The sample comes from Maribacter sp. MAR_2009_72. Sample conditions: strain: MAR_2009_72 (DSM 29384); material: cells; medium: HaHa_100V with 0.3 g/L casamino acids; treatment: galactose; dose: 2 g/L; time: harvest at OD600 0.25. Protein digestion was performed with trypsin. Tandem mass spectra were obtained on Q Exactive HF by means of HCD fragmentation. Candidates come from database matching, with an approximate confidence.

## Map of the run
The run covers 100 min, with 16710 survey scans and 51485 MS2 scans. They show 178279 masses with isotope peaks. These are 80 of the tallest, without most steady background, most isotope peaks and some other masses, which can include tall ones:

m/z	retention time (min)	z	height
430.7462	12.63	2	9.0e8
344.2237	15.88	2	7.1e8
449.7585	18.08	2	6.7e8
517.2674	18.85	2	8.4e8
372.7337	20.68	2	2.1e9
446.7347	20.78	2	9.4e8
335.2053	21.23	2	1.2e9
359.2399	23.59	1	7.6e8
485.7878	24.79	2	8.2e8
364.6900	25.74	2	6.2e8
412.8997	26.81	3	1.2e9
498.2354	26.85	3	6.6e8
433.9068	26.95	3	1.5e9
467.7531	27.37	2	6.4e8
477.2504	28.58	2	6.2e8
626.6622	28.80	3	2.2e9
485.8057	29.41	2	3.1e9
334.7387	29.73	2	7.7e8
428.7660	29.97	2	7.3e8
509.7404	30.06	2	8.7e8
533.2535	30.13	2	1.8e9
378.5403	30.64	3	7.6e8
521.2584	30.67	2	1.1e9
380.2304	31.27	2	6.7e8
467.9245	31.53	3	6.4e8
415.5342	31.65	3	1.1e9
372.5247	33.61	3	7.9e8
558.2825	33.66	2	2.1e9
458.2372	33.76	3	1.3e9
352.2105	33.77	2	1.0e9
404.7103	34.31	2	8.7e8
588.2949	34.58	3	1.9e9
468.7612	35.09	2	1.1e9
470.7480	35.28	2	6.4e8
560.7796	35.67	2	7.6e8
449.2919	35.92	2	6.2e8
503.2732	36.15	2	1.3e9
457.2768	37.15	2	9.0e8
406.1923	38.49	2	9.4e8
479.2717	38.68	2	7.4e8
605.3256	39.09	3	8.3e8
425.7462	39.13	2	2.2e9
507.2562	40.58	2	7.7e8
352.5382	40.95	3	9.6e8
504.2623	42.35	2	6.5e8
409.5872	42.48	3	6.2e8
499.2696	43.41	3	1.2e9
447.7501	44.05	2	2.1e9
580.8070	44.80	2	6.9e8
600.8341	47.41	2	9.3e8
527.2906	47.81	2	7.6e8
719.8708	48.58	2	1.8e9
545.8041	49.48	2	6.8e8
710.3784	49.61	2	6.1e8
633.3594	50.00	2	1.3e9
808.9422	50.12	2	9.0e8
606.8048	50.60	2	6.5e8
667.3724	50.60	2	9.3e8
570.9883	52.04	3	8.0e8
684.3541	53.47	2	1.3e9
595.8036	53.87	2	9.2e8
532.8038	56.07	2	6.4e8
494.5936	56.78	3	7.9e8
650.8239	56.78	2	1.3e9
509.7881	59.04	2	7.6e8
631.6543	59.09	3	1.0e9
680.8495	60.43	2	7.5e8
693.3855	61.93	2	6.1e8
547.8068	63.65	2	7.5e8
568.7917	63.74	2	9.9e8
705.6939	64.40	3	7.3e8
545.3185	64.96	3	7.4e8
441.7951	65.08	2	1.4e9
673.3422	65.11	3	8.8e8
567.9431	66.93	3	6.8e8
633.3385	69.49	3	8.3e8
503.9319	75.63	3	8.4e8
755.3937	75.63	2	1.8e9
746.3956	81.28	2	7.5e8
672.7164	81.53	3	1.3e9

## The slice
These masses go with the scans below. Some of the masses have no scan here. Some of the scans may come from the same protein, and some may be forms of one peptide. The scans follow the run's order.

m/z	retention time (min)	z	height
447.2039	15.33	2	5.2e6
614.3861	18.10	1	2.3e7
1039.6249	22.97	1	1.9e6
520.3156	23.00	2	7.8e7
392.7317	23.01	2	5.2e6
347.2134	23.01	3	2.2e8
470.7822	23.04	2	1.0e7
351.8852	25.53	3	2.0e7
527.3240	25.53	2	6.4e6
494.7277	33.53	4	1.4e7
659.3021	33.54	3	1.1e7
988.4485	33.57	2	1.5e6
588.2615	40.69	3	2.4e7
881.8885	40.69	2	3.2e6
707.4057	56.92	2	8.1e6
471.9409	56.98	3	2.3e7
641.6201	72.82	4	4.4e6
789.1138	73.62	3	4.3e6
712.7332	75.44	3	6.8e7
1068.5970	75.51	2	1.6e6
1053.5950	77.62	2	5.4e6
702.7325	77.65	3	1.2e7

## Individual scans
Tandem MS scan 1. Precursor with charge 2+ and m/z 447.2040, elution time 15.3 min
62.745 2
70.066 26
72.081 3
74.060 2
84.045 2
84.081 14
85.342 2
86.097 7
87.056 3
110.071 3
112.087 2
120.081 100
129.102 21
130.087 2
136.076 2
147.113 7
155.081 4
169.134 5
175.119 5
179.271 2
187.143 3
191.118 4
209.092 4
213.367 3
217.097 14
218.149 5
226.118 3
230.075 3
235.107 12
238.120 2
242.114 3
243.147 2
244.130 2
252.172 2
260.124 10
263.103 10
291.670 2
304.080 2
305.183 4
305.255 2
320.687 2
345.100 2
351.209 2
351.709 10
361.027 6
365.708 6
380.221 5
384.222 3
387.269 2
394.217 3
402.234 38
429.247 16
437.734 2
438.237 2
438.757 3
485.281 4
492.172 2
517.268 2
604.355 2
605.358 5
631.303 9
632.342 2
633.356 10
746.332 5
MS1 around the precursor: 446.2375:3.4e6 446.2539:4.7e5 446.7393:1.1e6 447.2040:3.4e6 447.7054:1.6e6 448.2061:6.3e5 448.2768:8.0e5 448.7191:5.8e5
Peak identities:
y1: 147.113
y2: 218.149
y3: 305.183
y4: 402.234
y5: 517.268
y6: 631.303
y7: 746.332
b2: 263.103
b4: 492.172
y1-H2O: 129.102
y1-NH3: 130.087
y4-H2O: 384.222
a2: 235.107
internal DN: 230.075
immonium P: 70.066
immonium K-NH3: 84.081
immonium N: 87.056
immonium F: 120.081
What it could be:
  FDNDPSAK 0.99
From: 3-isopropylmalate dehydrogenase (leuB, A0ABY0UGH7, Maribacter dokdonensis)

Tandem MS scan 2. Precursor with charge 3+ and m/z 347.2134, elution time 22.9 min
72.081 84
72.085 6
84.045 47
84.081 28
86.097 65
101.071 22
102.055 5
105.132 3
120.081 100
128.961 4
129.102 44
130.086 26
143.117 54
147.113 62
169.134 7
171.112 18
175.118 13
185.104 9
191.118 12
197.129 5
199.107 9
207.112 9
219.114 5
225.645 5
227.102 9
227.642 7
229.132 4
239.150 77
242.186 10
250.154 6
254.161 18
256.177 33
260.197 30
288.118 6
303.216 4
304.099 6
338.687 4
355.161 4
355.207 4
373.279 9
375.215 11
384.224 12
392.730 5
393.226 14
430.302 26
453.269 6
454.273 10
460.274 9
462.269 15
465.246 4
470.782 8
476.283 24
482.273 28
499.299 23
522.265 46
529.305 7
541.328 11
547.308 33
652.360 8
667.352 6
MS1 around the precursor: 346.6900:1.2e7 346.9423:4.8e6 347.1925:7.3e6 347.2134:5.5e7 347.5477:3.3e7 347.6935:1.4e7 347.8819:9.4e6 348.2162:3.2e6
Peak identities:
y1: 147.113
y2: 260.197
y3: 373.279
y4: 430.302
y7++: 392.730
y8++: 470.782
b2: 256.177
b4: 482.273
b6: 667.352
y1-H2O: 129.102
y1-NH3: 130.086
y2-H2O: 242.186
y8-NH3++: 462.269
b2-NH3: 239.150
b2-NH3++: 120.081
b4-NH3: 465.246
a4: 454.273
internal GL-CO: 143.117
internal GL: 171.112
internal PE-CO: 199.107
internal PE: 227.102
internal RP: 254.161
internal PEQ: 355.161
immonium V: 72.081
immonium E-H2O: 84.045
immonium K-NH3: 84.081
immonium L/I: 86.097
immonium Q: 101.071
immonium E: 102.055
What it could be:
  VRPEQGLLK 0.99
From: 3-isopropylmalate dehydrogenase (leuB, A0ABY0UGH7, Maribacter dokdonensis)

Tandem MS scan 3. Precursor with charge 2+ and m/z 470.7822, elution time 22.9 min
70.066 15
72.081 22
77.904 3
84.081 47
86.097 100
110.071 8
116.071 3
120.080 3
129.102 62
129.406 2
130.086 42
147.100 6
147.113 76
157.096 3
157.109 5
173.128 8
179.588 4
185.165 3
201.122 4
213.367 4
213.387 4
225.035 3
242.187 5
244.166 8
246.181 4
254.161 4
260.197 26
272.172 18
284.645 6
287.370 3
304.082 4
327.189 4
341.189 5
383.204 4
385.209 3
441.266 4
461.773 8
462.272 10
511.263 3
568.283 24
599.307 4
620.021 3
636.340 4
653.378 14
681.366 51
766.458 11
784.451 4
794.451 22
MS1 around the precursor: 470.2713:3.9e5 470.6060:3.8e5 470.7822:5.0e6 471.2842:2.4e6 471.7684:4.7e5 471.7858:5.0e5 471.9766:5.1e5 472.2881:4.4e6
Against scan 2, the neutral mass is about 99.07 Da lighter. The two peak together, so the shorter may have broken off the longer in the ion source. Shared peaks include scan 2's y1 and y2. Moved by the same mass: scan 2's b4 to 383.204 (b3 here), b6 to 568.283 (b5 here).
Peak identities:
y1: 147.113
y2: 260.197
y7: 784.451
b2: 254.161
b3: 383.204
b4: 511.263
b5: 568.283
b5++: 284.645
b6: 681.366
b6++: 341.189
b7: 794.451
y1-H2O: 129.102
y1-NH3: 130.086
y2-H2O: 242.187
a7: 766.458
p-H2O++: 461.773
p-NH3++: 462.272
immonium P: 70.066
immonium K-NH3: 84.081
immonium L/I: 86.097
What it could be:
  RPEQGLLK 0.99
From: 3-isopropylmalate dehydrogenase (leuB, A0ABY0UGH7, Maribacter dokdonensis)

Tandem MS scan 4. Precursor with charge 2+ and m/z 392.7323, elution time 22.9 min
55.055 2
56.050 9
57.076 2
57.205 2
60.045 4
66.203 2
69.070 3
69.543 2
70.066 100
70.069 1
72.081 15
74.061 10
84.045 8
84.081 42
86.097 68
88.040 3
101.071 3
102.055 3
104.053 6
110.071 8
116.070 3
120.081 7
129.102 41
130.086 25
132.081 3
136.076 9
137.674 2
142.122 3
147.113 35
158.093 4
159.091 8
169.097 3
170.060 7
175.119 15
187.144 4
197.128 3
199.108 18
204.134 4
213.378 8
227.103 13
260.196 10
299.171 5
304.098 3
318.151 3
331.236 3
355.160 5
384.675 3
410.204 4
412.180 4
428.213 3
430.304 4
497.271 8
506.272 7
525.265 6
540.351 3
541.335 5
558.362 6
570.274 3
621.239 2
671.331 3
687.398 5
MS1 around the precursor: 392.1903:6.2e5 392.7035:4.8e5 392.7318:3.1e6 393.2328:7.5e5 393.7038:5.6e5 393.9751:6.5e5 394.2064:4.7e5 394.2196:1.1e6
Relative to scan 3, the neutral mass is about 156.10 Da lighter. Shared peaks include that scan's y1 and y2. Shifted by that mass: that scan's b3 to 227.103 (b2 here), b4 to 355.160 (b3 here), b5 to 412.180 (b4 here), b6 to 525.265 (b5 here).
Peak identities:
y1: 147.113
y2: 260.196
y4: 430.304
y5: 558.362
y6: 687.398
b2: 227.103
b3: 355.160
b4: 412.180
b5: 525.265
y1-H2O: 129.102
y1-NH3: 130.086
y5-NH3: 541.335
a2: 199.108
a5: 497.271
internal QGL: 299.171
internal EQGL: 428.213
immonium P: 70.066
immonium E-H2O: 84.045
immonium K-NH3: 84.081
immonium L/I: 86.097
immonium Q: 101.071
immonium E: 102.055
What it could be:
  PEQGLLK 0.99
From: 3-isopropylmalate dehydrogenase (leuB, A0ABY0UGH7, Maribacter dokdonensis)

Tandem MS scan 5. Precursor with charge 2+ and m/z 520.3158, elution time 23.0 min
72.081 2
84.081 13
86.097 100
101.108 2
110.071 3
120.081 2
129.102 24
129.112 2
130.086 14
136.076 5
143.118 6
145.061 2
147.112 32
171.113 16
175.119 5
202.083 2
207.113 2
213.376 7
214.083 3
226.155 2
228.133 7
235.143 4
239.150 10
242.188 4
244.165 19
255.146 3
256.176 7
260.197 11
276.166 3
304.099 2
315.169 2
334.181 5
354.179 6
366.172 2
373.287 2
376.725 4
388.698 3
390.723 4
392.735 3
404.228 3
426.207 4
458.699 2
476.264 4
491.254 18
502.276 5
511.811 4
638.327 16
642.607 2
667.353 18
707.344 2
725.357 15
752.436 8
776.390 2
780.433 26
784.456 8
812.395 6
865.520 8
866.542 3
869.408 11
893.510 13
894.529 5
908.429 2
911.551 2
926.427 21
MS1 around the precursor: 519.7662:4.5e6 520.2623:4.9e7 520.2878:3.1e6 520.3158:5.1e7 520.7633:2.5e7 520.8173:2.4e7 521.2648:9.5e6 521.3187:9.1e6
The same neutral mass as scan 2, at another charge and at about the same time. Shared peaks include that scan's b2, b6, y1, y2, y3 and y7++.
Peak identities:
y1: 147.112
y2: 260.197
y3: 373.287
y7: 784.456
y7++: 392.735
b2: 256.176
b6: 667.353
b6++: 334.181
b7: 780.433
b7++: 390.723
b8: 893.510
y1-H2O: 129.102
y1-NH3: 130.086
y2-H2O: 242.188
b2-NH3: 239.150
p-NH3++: 511.811
immonium V: 72.081
immonium K-NH3: 84.081
immonium L/I: 86.097
immonium K: 101.108
immonium R: 129.112
What it could be:
  VRPEQGLLK 0.85
From: 3-isopropylmalate dehydrogenase (leuB, A0ABY0UGH7, Maribacter dokdonensis)
Likely also present: LGGSSFSQTR (2+, m/z 520.26): b2 171.113, y1 175.119, b3 228.133, y2 276.166, b4 315.169, y3 404.228, y4 491.254, y5 638.327, y6 725.357, y7 812.395, y8 869.408, y9 926.427

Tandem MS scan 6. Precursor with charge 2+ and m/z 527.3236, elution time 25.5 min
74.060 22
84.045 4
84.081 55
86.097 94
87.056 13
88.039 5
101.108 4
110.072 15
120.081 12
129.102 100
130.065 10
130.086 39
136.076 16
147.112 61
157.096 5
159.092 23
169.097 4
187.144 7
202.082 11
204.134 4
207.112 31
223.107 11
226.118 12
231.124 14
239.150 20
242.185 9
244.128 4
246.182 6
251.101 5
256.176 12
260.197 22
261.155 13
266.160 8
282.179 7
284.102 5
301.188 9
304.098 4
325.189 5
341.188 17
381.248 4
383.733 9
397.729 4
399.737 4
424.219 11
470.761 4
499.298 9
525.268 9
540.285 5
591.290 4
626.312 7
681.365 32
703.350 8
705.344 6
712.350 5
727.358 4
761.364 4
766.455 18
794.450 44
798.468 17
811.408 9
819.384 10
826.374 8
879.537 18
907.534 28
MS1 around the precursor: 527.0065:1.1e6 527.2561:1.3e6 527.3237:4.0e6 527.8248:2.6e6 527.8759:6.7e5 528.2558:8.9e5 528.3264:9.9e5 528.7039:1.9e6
Compared with scan 2, this peptide measures about 14.01 Da heavier. Shared peaks include scan 2's b2, y1 and y2. Moved by the same mass, divided by the ion's charge: that scan's b6 to 681.365, y7++ to 399.737.
Peak identities:
y1: 147.112
y2: 260.197
y7: 798.468
y7++: 399.737
b2: 256.176
b6: 681.365
b6++: 341.188
b7: 794.450
b7++: 397.729
b8: 907.534
y1-H2O: 129.102
y1-NH3: 130.086
y2-H2O: 242.185
b2-NH3: 239.150
a7: 766.455
a8: 879.537
immonium Q-NH3: 84.045
immonium K-NH3: 84.081
immonium L/I: 86.097
immonium K: 101.108
What it could be:
  VRPE(+14.02)QGLLK 0.85
From: 3-isopropylmalate dehydrogenase (leuB, A0ABY0UGH7, Maribacter dokdonensis)

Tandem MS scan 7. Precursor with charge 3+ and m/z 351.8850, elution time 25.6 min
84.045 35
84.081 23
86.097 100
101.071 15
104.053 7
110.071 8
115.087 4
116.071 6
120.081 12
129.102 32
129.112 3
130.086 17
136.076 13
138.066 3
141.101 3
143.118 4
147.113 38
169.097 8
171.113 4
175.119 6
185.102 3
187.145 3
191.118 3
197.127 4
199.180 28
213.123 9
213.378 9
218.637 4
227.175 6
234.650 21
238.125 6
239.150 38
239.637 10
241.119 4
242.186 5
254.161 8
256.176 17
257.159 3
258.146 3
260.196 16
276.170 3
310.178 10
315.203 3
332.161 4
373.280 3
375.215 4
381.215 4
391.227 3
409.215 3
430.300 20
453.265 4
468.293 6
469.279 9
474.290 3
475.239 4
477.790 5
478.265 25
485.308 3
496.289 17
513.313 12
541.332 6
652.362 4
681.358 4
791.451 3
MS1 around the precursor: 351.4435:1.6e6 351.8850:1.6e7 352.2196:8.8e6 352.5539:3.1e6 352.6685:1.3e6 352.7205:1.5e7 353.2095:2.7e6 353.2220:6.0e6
Same neutral mass as scan 6, at another charge and at about the same time. Shared peaks include that scan's b2, b6, y1 and y2.
Peak identities:
y1: 147.113
y2: 260.196
y3: 373.280
y3++: 187.145
y4: 430.300
y8++: 477.790
b2: 256.176
b4: 496.289
b6: 681.358
y1-H2O: 129.102
y1-NH3: 130.086
y2-H2O: 242.186
y5-NH3: 541.332
y7-NH3++: 391.227
y8-NH3++: 469.279
b2-NH3: 239.150
b2-NH3++: 120.081
a4: 468.293
internal GL-CO: 143.118
internal GL: 171.113
internal LL-CO: 199.180
internal PE(+14.02)-CO: 213.123
internal LL: 227.175
internal PE(+14.02): 241.119
internal RP: 254.161
internal PE(+14.02)QGLL: 652.362
immonium Q-NH3: 84.045
immonium K-NH3: 84.081
immonium L/I: 86.097
immonium Q: 101.071
immonium R: 129.112
What it could be:
  VRPE(+14.02)QGLLK 0.90
From: 3-isopropylmalate dehydrogenase (leuB, A0ABY0UGH7, Maribacter dokdonensis)

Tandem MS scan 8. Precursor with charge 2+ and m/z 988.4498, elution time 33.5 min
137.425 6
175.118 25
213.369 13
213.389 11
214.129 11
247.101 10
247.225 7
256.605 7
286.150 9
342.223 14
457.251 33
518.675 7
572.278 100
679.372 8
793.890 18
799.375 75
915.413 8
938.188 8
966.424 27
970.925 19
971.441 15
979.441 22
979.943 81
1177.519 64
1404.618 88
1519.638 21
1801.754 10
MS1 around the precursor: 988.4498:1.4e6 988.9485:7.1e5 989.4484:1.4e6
Peak identities:
y1: 175.118
y6: 799.375
y12: 1404.618
y13: 1519.638
b2: 214.129
b3: 342.223
b4: 457.251
b5: 572.278
b9: 915.413
b11: 1177.519
b16: 1801.754
y2-NH3: 286.150
p-H2O++: 979.441
p-NH3++: 979.943
What it could be:
  GRKDDGNTAFDTMTYQR 0.90
From: 3-isopropylmalate dehydrogenase (leuB, A0ABY0UGH7, Maribacter dokdonensis)

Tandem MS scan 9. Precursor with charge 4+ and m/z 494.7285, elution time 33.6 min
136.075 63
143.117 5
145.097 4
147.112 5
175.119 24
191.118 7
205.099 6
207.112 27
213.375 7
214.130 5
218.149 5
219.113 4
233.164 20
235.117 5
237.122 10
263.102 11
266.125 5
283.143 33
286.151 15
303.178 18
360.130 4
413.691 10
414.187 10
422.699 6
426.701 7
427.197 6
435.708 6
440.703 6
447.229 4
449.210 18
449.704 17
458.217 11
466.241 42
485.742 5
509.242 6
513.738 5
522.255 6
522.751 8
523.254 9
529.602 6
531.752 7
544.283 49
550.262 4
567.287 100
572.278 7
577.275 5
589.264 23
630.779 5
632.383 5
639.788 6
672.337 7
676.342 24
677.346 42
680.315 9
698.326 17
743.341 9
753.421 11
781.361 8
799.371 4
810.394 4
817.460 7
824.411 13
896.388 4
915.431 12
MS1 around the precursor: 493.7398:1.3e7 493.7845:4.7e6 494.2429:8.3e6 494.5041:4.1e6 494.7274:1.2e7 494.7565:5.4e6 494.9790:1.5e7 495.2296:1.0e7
Same neutral mass as scan 8, at another charge and at about the same time. Recurring here: scan 8's b2, b5, b9, y1 and y6.
Peak identities:
y1: 175.119
y2: 303.178
y3: 466.241
y4: 567.287
y5: 698.326
y6: 799.371
b2: 214.130
b5: 572.278
b7: 743.341
b8++: 422.699
b9: 915.431
b9++: 458.217
b10++: 531.752
b11++: 589.264
b12++: 639.788
y2-NH3: 286.151
y3-NH3: 449.210
y4-NH3: 550.262
y5-H2O: 680.315
y6-H2O: 781.361
y7-H2O: 896.388
b8-H2O++: 413.691
b8-NH3++: 414.187
b9-NH3++: 449.704
b10-H2O++: 522.751
b12-H2O++: 630.779
a5: 544.283
internal AF-CO: 191.118
internal AF: 219.113
internal FD: 263.102
immonium Y: 136.075
b10-H2O++ iso1: 523.254
What it could be:
  GRKDDGNTAFDTMTYQR 0.99
From: 3-isopropylmalate dehydrogenase (leuB, A0ABY0UGH7, Maribacter dokdonensis)

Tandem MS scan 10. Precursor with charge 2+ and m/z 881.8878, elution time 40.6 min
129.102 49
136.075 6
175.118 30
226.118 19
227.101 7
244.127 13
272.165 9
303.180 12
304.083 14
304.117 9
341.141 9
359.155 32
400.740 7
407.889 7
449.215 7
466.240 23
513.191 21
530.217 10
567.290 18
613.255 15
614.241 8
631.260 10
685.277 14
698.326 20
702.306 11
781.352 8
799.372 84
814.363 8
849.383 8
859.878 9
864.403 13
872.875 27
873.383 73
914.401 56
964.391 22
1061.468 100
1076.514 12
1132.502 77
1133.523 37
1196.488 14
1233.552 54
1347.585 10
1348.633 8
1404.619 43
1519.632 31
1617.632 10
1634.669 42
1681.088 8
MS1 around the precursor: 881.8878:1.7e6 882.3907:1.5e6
Compared with scan 9, this peptide measures about 213.12 Da lighter. The peaks in common include scan 9's y1, y2, y3, y4, y5 and y6. Shifted by that mass: that scan's b5 to 359.155 (b3 here), b7 to 530.217 (b5 here), b9 to 702.306 (b7 here).
Peak identities:
y1: 175.118
y2: 303.180
y3: 466.240
y4: 567.290
y5: 698.326
y6: 799.372
y7: 914.401
y8: 1061.468
y9: 1132.502
y10: 1233.552
y11: 1347.585
y12: 1404.619
y13: 1519.632
y14: 1634.669
b2: 244.127
b3: 359.155
b5: 530.217
b6: 631.260
b7: 702.306
b8: 849.383
b9: 964.391
b11: 1196.488
y3-NH3: 449.215
y6-H2O: 781.352
y14-NH3: 1617.632
b2-H2O: 226.118
b2-NH3: 227.101
b3-H2O: 341.141
b5-NH3: 513.191
b6-H2O: 613.255
b6-NH3: 614.241
b7-NH3: 685.277
p-H2O++: 872.875
p-NH3++: 873.383
immonium Y: 136.075
What it could be:
  KDDGNTAFDTMTYQR 0.99
From: 3-isopropylmalate dehydrogenase (leuB, A0ABY0UGH7, Maribacter dokdonensis)

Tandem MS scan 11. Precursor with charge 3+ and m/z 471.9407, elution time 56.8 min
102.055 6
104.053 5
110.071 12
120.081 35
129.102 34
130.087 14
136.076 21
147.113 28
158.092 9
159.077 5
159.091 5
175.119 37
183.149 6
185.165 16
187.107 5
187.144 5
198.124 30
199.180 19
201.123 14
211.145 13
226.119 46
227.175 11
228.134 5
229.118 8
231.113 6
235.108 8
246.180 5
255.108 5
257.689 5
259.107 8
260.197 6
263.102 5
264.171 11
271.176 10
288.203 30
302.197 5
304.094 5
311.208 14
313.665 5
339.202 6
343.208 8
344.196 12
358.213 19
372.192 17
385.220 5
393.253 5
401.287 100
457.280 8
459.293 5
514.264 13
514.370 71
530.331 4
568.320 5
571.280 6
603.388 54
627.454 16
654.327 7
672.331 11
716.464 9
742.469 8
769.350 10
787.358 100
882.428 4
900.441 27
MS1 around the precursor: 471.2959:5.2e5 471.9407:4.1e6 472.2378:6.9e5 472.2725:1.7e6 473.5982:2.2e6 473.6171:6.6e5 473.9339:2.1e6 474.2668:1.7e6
Peak identities:
y1: 175.119
y2: 288.203
y3: 401.287
y4: 514.370
y4++: 257.689
y5: 627.454
b3: 385.220
b4: 514.264
b5: 571.280
b6: 672.331
b7: 787.358
b8: 900.441
y1-NH3: 158.092
y2-NH3: 271.176
b2-NH3: 255.108
b7-H2O: 769.350
b8-H2O: 882.428
internal GT: 159.077
internal LI-CO: 199.180
internal DL-CO: 201.123
internal LI: 227.175
internal DL: 229.118
immonium E: 102.055
What it could be:
  DRIEGTDLIILR 0.99
From: 3-isopropylmalate dehydrogenase (leuB, A0ABY0UGH7, Maribacter dokdonensis)

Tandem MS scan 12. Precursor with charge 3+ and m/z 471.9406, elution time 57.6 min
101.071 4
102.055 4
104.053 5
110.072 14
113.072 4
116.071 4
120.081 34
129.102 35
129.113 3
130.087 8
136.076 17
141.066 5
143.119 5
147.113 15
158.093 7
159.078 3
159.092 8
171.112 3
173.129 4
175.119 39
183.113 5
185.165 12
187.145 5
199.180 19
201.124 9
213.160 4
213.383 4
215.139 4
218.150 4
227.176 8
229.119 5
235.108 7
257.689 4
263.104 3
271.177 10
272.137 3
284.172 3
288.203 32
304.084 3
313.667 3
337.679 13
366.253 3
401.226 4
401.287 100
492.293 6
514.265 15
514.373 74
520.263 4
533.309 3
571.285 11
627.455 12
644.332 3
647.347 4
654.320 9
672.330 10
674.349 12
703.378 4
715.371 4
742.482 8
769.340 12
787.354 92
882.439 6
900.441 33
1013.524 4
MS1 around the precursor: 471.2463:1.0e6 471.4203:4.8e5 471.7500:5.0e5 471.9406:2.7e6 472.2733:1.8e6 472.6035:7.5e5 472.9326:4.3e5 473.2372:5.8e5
The same precursor as scan 11. Shared peaks include scan 11's b7, b8, y1, y2, y3, y4, y4++ and y5.
Peak identities:
y1: 175.119
y2: 288.203
y3: 401.287
y4: 514.373
y4++: 257.689
y5: 627.455
y6: 742.482
b2: 272.137
b4: 514.265
b5: 571.285
b6: 672.330
b7: 787.354
b8: 900.441
b9: 1013.524
y1-NH3: 158.093
y2-NH3: 271.177
b6-H2O: 654.320
b7-H2O: 769.340
b8-H2O: 882.439
a6: 644.332
internal GT-H2O: 141.066
internal GT: 159.078
internal LI-CO: 199.180
internal DL-CO: 201.124
internal LI: 227.176
internal DL: 229.119
immonium E: 102.055
immonium R: 129.113
What it could be:
  DRIEGTDLIILR 0.99
From: 3-isopropylmalate dehydrogenase (leuB, A0ABY0UGH7, Maribacter dokdonensis)

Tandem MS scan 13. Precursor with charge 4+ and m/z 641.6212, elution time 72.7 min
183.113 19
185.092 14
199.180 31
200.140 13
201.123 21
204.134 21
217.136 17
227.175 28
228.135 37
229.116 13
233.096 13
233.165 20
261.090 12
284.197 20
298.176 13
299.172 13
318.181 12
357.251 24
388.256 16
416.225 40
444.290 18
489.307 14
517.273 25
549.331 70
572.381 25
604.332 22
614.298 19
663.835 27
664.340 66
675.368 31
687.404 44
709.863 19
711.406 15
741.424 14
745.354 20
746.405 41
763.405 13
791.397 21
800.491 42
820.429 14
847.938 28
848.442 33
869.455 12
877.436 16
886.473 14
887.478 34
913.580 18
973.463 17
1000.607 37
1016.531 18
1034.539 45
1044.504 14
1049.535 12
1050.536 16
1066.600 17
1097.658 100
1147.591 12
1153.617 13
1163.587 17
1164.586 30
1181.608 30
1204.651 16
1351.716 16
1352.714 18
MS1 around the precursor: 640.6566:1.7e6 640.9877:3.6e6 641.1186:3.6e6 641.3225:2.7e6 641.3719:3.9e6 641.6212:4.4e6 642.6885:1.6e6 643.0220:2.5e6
Peak identities:
y3: 357.251
y5: 572.381
y6: 687.404
y7: 800.491
y8: 913.580
y9: 1000.607
y10: 1097.658
y10++: 549.331
b3: 284.197
internal PSL: 298.176
internal GLF: 318.181
What it could be:
  LGLFANVRPTFTFPSLIDKSPLK isolated at M+2 0.85
From: 3-isopropylmalate dehydrogenase (leuB, A0ABY0UGH7, Maribacter dokdonensis)

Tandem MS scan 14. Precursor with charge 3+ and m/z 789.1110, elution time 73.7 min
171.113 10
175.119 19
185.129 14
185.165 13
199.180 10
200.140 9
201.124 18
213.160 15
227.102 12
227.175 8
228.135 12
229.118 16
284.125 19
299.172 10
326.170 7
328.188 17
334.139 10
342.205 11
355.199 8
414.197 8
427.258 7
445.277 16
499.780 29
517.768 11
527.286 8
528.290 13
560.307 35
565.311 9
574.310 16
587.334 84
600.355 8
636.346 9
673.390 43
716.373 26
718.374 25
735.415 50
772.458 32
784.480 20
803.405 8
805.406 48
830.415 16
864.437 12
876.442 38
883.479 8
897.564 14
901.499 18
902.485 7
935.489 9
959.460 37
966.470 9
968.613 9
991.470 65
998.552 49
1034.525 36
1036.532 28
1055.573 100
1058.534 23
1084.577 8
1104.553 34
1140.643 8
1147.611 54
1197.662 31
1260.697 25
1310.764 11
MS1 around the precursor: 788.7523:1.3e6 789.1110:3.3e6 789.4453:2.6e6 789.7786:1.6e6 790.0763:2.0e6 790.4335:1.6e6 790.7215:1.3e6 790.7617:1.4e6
Peak identities:
y4: 445.277
y5: 560.307
y6: 673.390
y7: 772.458
y8: 901.499
y9: 998.552
y9++: 499.780
y10: 1055.573
y10++: 528.290
y18++: 883.479
b5: 600.355
b7: 784.480
b8: 897.564
b11: 1140.643
b12: 1197.662
b13: 1310.764
y6-H2O++: 328.188
internal GIG: 228.135
internal GPE: 284.125
internal NIA: 299.172
internal PEV: 326.170
internal EVI: 342.205
internal DQAV: 414.197
What it could be:
  MKLNIALLAGDGIGPEVIDQAVK 0.99
From: 3-isopropylmalate dehydrogenase (leuB, A0ABY0UGH7, Maribacter dokdonensis)
Likely also present: GITNLHVPSDIIIDASMPAMIR (3+, m/z 788.75): b2 171.113, y1 175.119, y5 587.334, b6 636.346, y6 718.374, b7 735.415, y7 805.406, y8 876.442, y9 991.470, b10 1034.525, y10 1104.553, b11 1147.611, b12 1260.697

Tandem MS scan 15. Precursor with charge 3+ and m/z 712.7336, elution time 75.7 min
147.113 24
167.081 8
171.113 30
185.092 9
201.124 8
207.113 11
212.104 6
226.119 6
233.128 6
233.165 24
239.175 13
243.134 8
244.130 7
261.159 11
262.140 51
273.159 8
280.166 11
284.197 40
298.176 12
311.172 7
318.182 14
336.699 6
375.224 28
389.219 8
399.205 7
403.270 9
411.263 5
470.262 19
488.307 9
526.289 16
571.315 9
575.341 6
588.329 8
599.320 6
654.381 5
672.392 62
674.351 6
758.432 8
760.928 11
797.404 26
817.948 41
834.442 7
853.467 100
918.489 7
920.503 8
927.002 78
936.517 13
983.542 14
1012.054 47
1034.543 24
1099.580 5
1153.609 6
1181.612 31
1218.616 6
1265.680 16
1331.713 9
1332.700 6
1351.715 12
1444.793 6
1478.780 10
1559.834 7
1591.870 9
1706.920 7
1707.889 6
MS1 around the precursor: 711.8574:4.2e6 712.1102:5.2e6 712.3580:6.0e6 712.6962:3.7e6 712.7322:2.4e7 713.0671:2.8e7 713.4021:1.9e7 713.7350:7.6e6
Peak identities:
y1: 147.113
y2: 262.140
y3: 375.224
y4: 488.307
y5: 575.341
y6: 672.392
y6++: 336.699
y8: 920.503
y11: 1265.680
y13++: 760.928
y14++: 817.948
y15++: 853.467
y16++: 927.002
y17++: 983.542
y18++: 1012.054
b2: 171.113
b3: 284.197
y2-H2O: 244.130
y6-H2O: 654.381
y16-NH3++: 918.489
b6-NH3: 599.320
internal PS-H2O: 167.081
internal PS: 185.092
internal SL: 201.124
internal LF-CO: 233.165
internal LF: 261.159
internal PSL-H2O: 280.166
internal PSL: 298.176
internal GLF: 318.182
internal GLFA: 389.219
internal PSLI: 411.263
internal PSLID: 526.289
What it could be:
  LGLFANVRPTFTFPSLIDK 0.99
From: 3-isopropylmalate dehydrogenase (leuB, A0ABY0UGH7, Maribacter dokdonensis)

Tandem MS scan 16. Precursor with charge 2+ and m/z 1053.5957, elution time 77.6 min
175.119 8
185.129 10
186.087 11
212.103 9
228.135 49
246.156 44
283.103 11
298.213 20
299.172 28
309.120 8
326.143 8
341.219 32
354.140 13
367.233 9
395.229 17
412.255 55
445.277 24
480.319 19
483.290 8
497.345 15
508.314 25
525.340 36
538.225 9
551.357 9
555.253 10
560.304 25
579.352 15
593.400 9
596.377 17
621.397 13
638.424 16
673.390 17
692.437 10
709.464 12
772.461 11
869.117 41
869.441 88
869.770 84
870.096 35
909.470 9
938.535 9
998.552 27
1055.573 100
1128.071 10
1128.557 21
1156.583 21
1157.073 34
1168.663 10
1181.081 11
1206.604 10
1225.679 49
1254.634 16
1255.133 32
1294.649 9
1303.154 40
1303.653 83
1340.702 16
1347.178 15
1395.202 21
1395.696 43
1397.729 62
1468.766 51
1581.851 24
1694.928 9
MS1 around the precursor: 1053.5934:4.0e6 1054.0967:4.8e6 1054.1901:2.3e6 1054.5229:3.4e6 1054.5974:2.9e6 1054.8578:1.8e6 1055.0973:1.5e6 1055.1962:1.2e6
Against scan 14, this peptide measures about 259.13 Da lighter. The peaks in common include scan 14's y4, y5, y6, y7, y9 and y10. Moved by the same mass: scan 14's b5 to 341.219 (b3 here), b7 to 525.340 (b5 here), b8 to 638.424 (b6 here), b12 to 938.535 (b10 here).
Peak identities:
y4: 445.277
y5: 560.304
y6: 673.390
y7: 772.461
y9: 998.552
y10: 1055.573
y11: 1168.663
y12: 1225.679
y13: 1340.702
y14: 1397.729
y15: 1468.766
y16: 1581.851
y17: 1694.928
b2: 228.135
b3: 341.219
b4: 412.255
b5: 525.340
b6: 638.424
b7: 709.464
b10: 938.535
b4-NH3: 395.229
b5-NH3: 508.314
b6-NH3: 621.397
b7-NH3: 692.437
a5: 497.345
internal IA: 185.129
internal IAL: 298.213
internal NIA: 299.172
What it could be:
  LNIALLAGDGIGPEVIDQAVK 0.98
From: 3-isopropylmalate dehydrogenase (leuB, A0ABY0UGH7, Maribacter dokdonensis)

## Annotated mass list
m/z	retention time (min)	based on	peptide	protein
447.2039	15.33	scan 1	FDNDPSAK	leuB
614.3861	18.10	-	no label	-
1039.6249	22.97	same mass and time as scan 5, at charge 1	VRPEQGLLK	leuB
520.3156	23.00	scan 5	VRPEQGLLK	leuB
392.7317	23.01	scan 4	PEQGLLK	leuB
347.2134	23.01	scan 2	VRPEQGLLK	leuB
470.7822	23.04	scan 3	RPEQGLLK	leuB
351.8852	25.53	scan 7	VRPE(+14.02)QGLLK	leuB
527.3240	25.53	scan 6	VRPE(+14.02)QGLLK	leuB
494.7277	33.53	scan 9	GRKDDGNTAFDTMTYQR	leuB
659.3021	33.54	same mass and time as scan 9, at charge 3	GRKDDGNTAFDTMTYQR	leuB
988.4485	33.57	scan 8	GRKDDGNTAFDTMTYQR	leuB
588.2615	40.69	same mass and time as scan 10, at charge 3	KDDGNTAFDTMTYQR	leuB
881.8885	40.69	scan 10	KDDGNTAFDTMTYQR	leuB
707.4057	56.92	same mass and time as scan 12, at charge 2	DRIEGTDLIILR	leuB
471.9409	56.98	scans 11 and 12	DRIEGTDLIILR	leuB
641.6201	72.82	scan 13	LGLFANVRPTFTFPSLIDKSPLK isolated at M+2	leuB
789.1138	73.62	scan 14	MKLNIALLAGDGIGPEVIDQAVK	leuB
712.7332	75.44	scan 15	LGLFANVRPTFTFPSLIDK	leuB
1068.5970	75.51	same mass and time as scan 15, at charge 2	LGLFANVRPTFTFPSLIDK	leuB
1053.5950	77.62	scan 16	LNIALLAGDGIGPEVIDQAVK	leuB
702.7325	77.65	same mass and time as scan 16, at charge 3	LNIALLAGDGIGPEVIDQAVK	leuB

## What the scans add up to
- Scans 1, 2, 3, 4, 5, 6, 7, 8, 9, 10, 11, 12, 13, 14, 15 and 16: 11 peptides of 3-isopropylmalate dehydrogenase (leuB, A0ABY0UGH7, Maribacter dokdonensis). These scans cover residues 1-23, 79-95, 100-122, 124-135 and 147-163 of its 351 residues.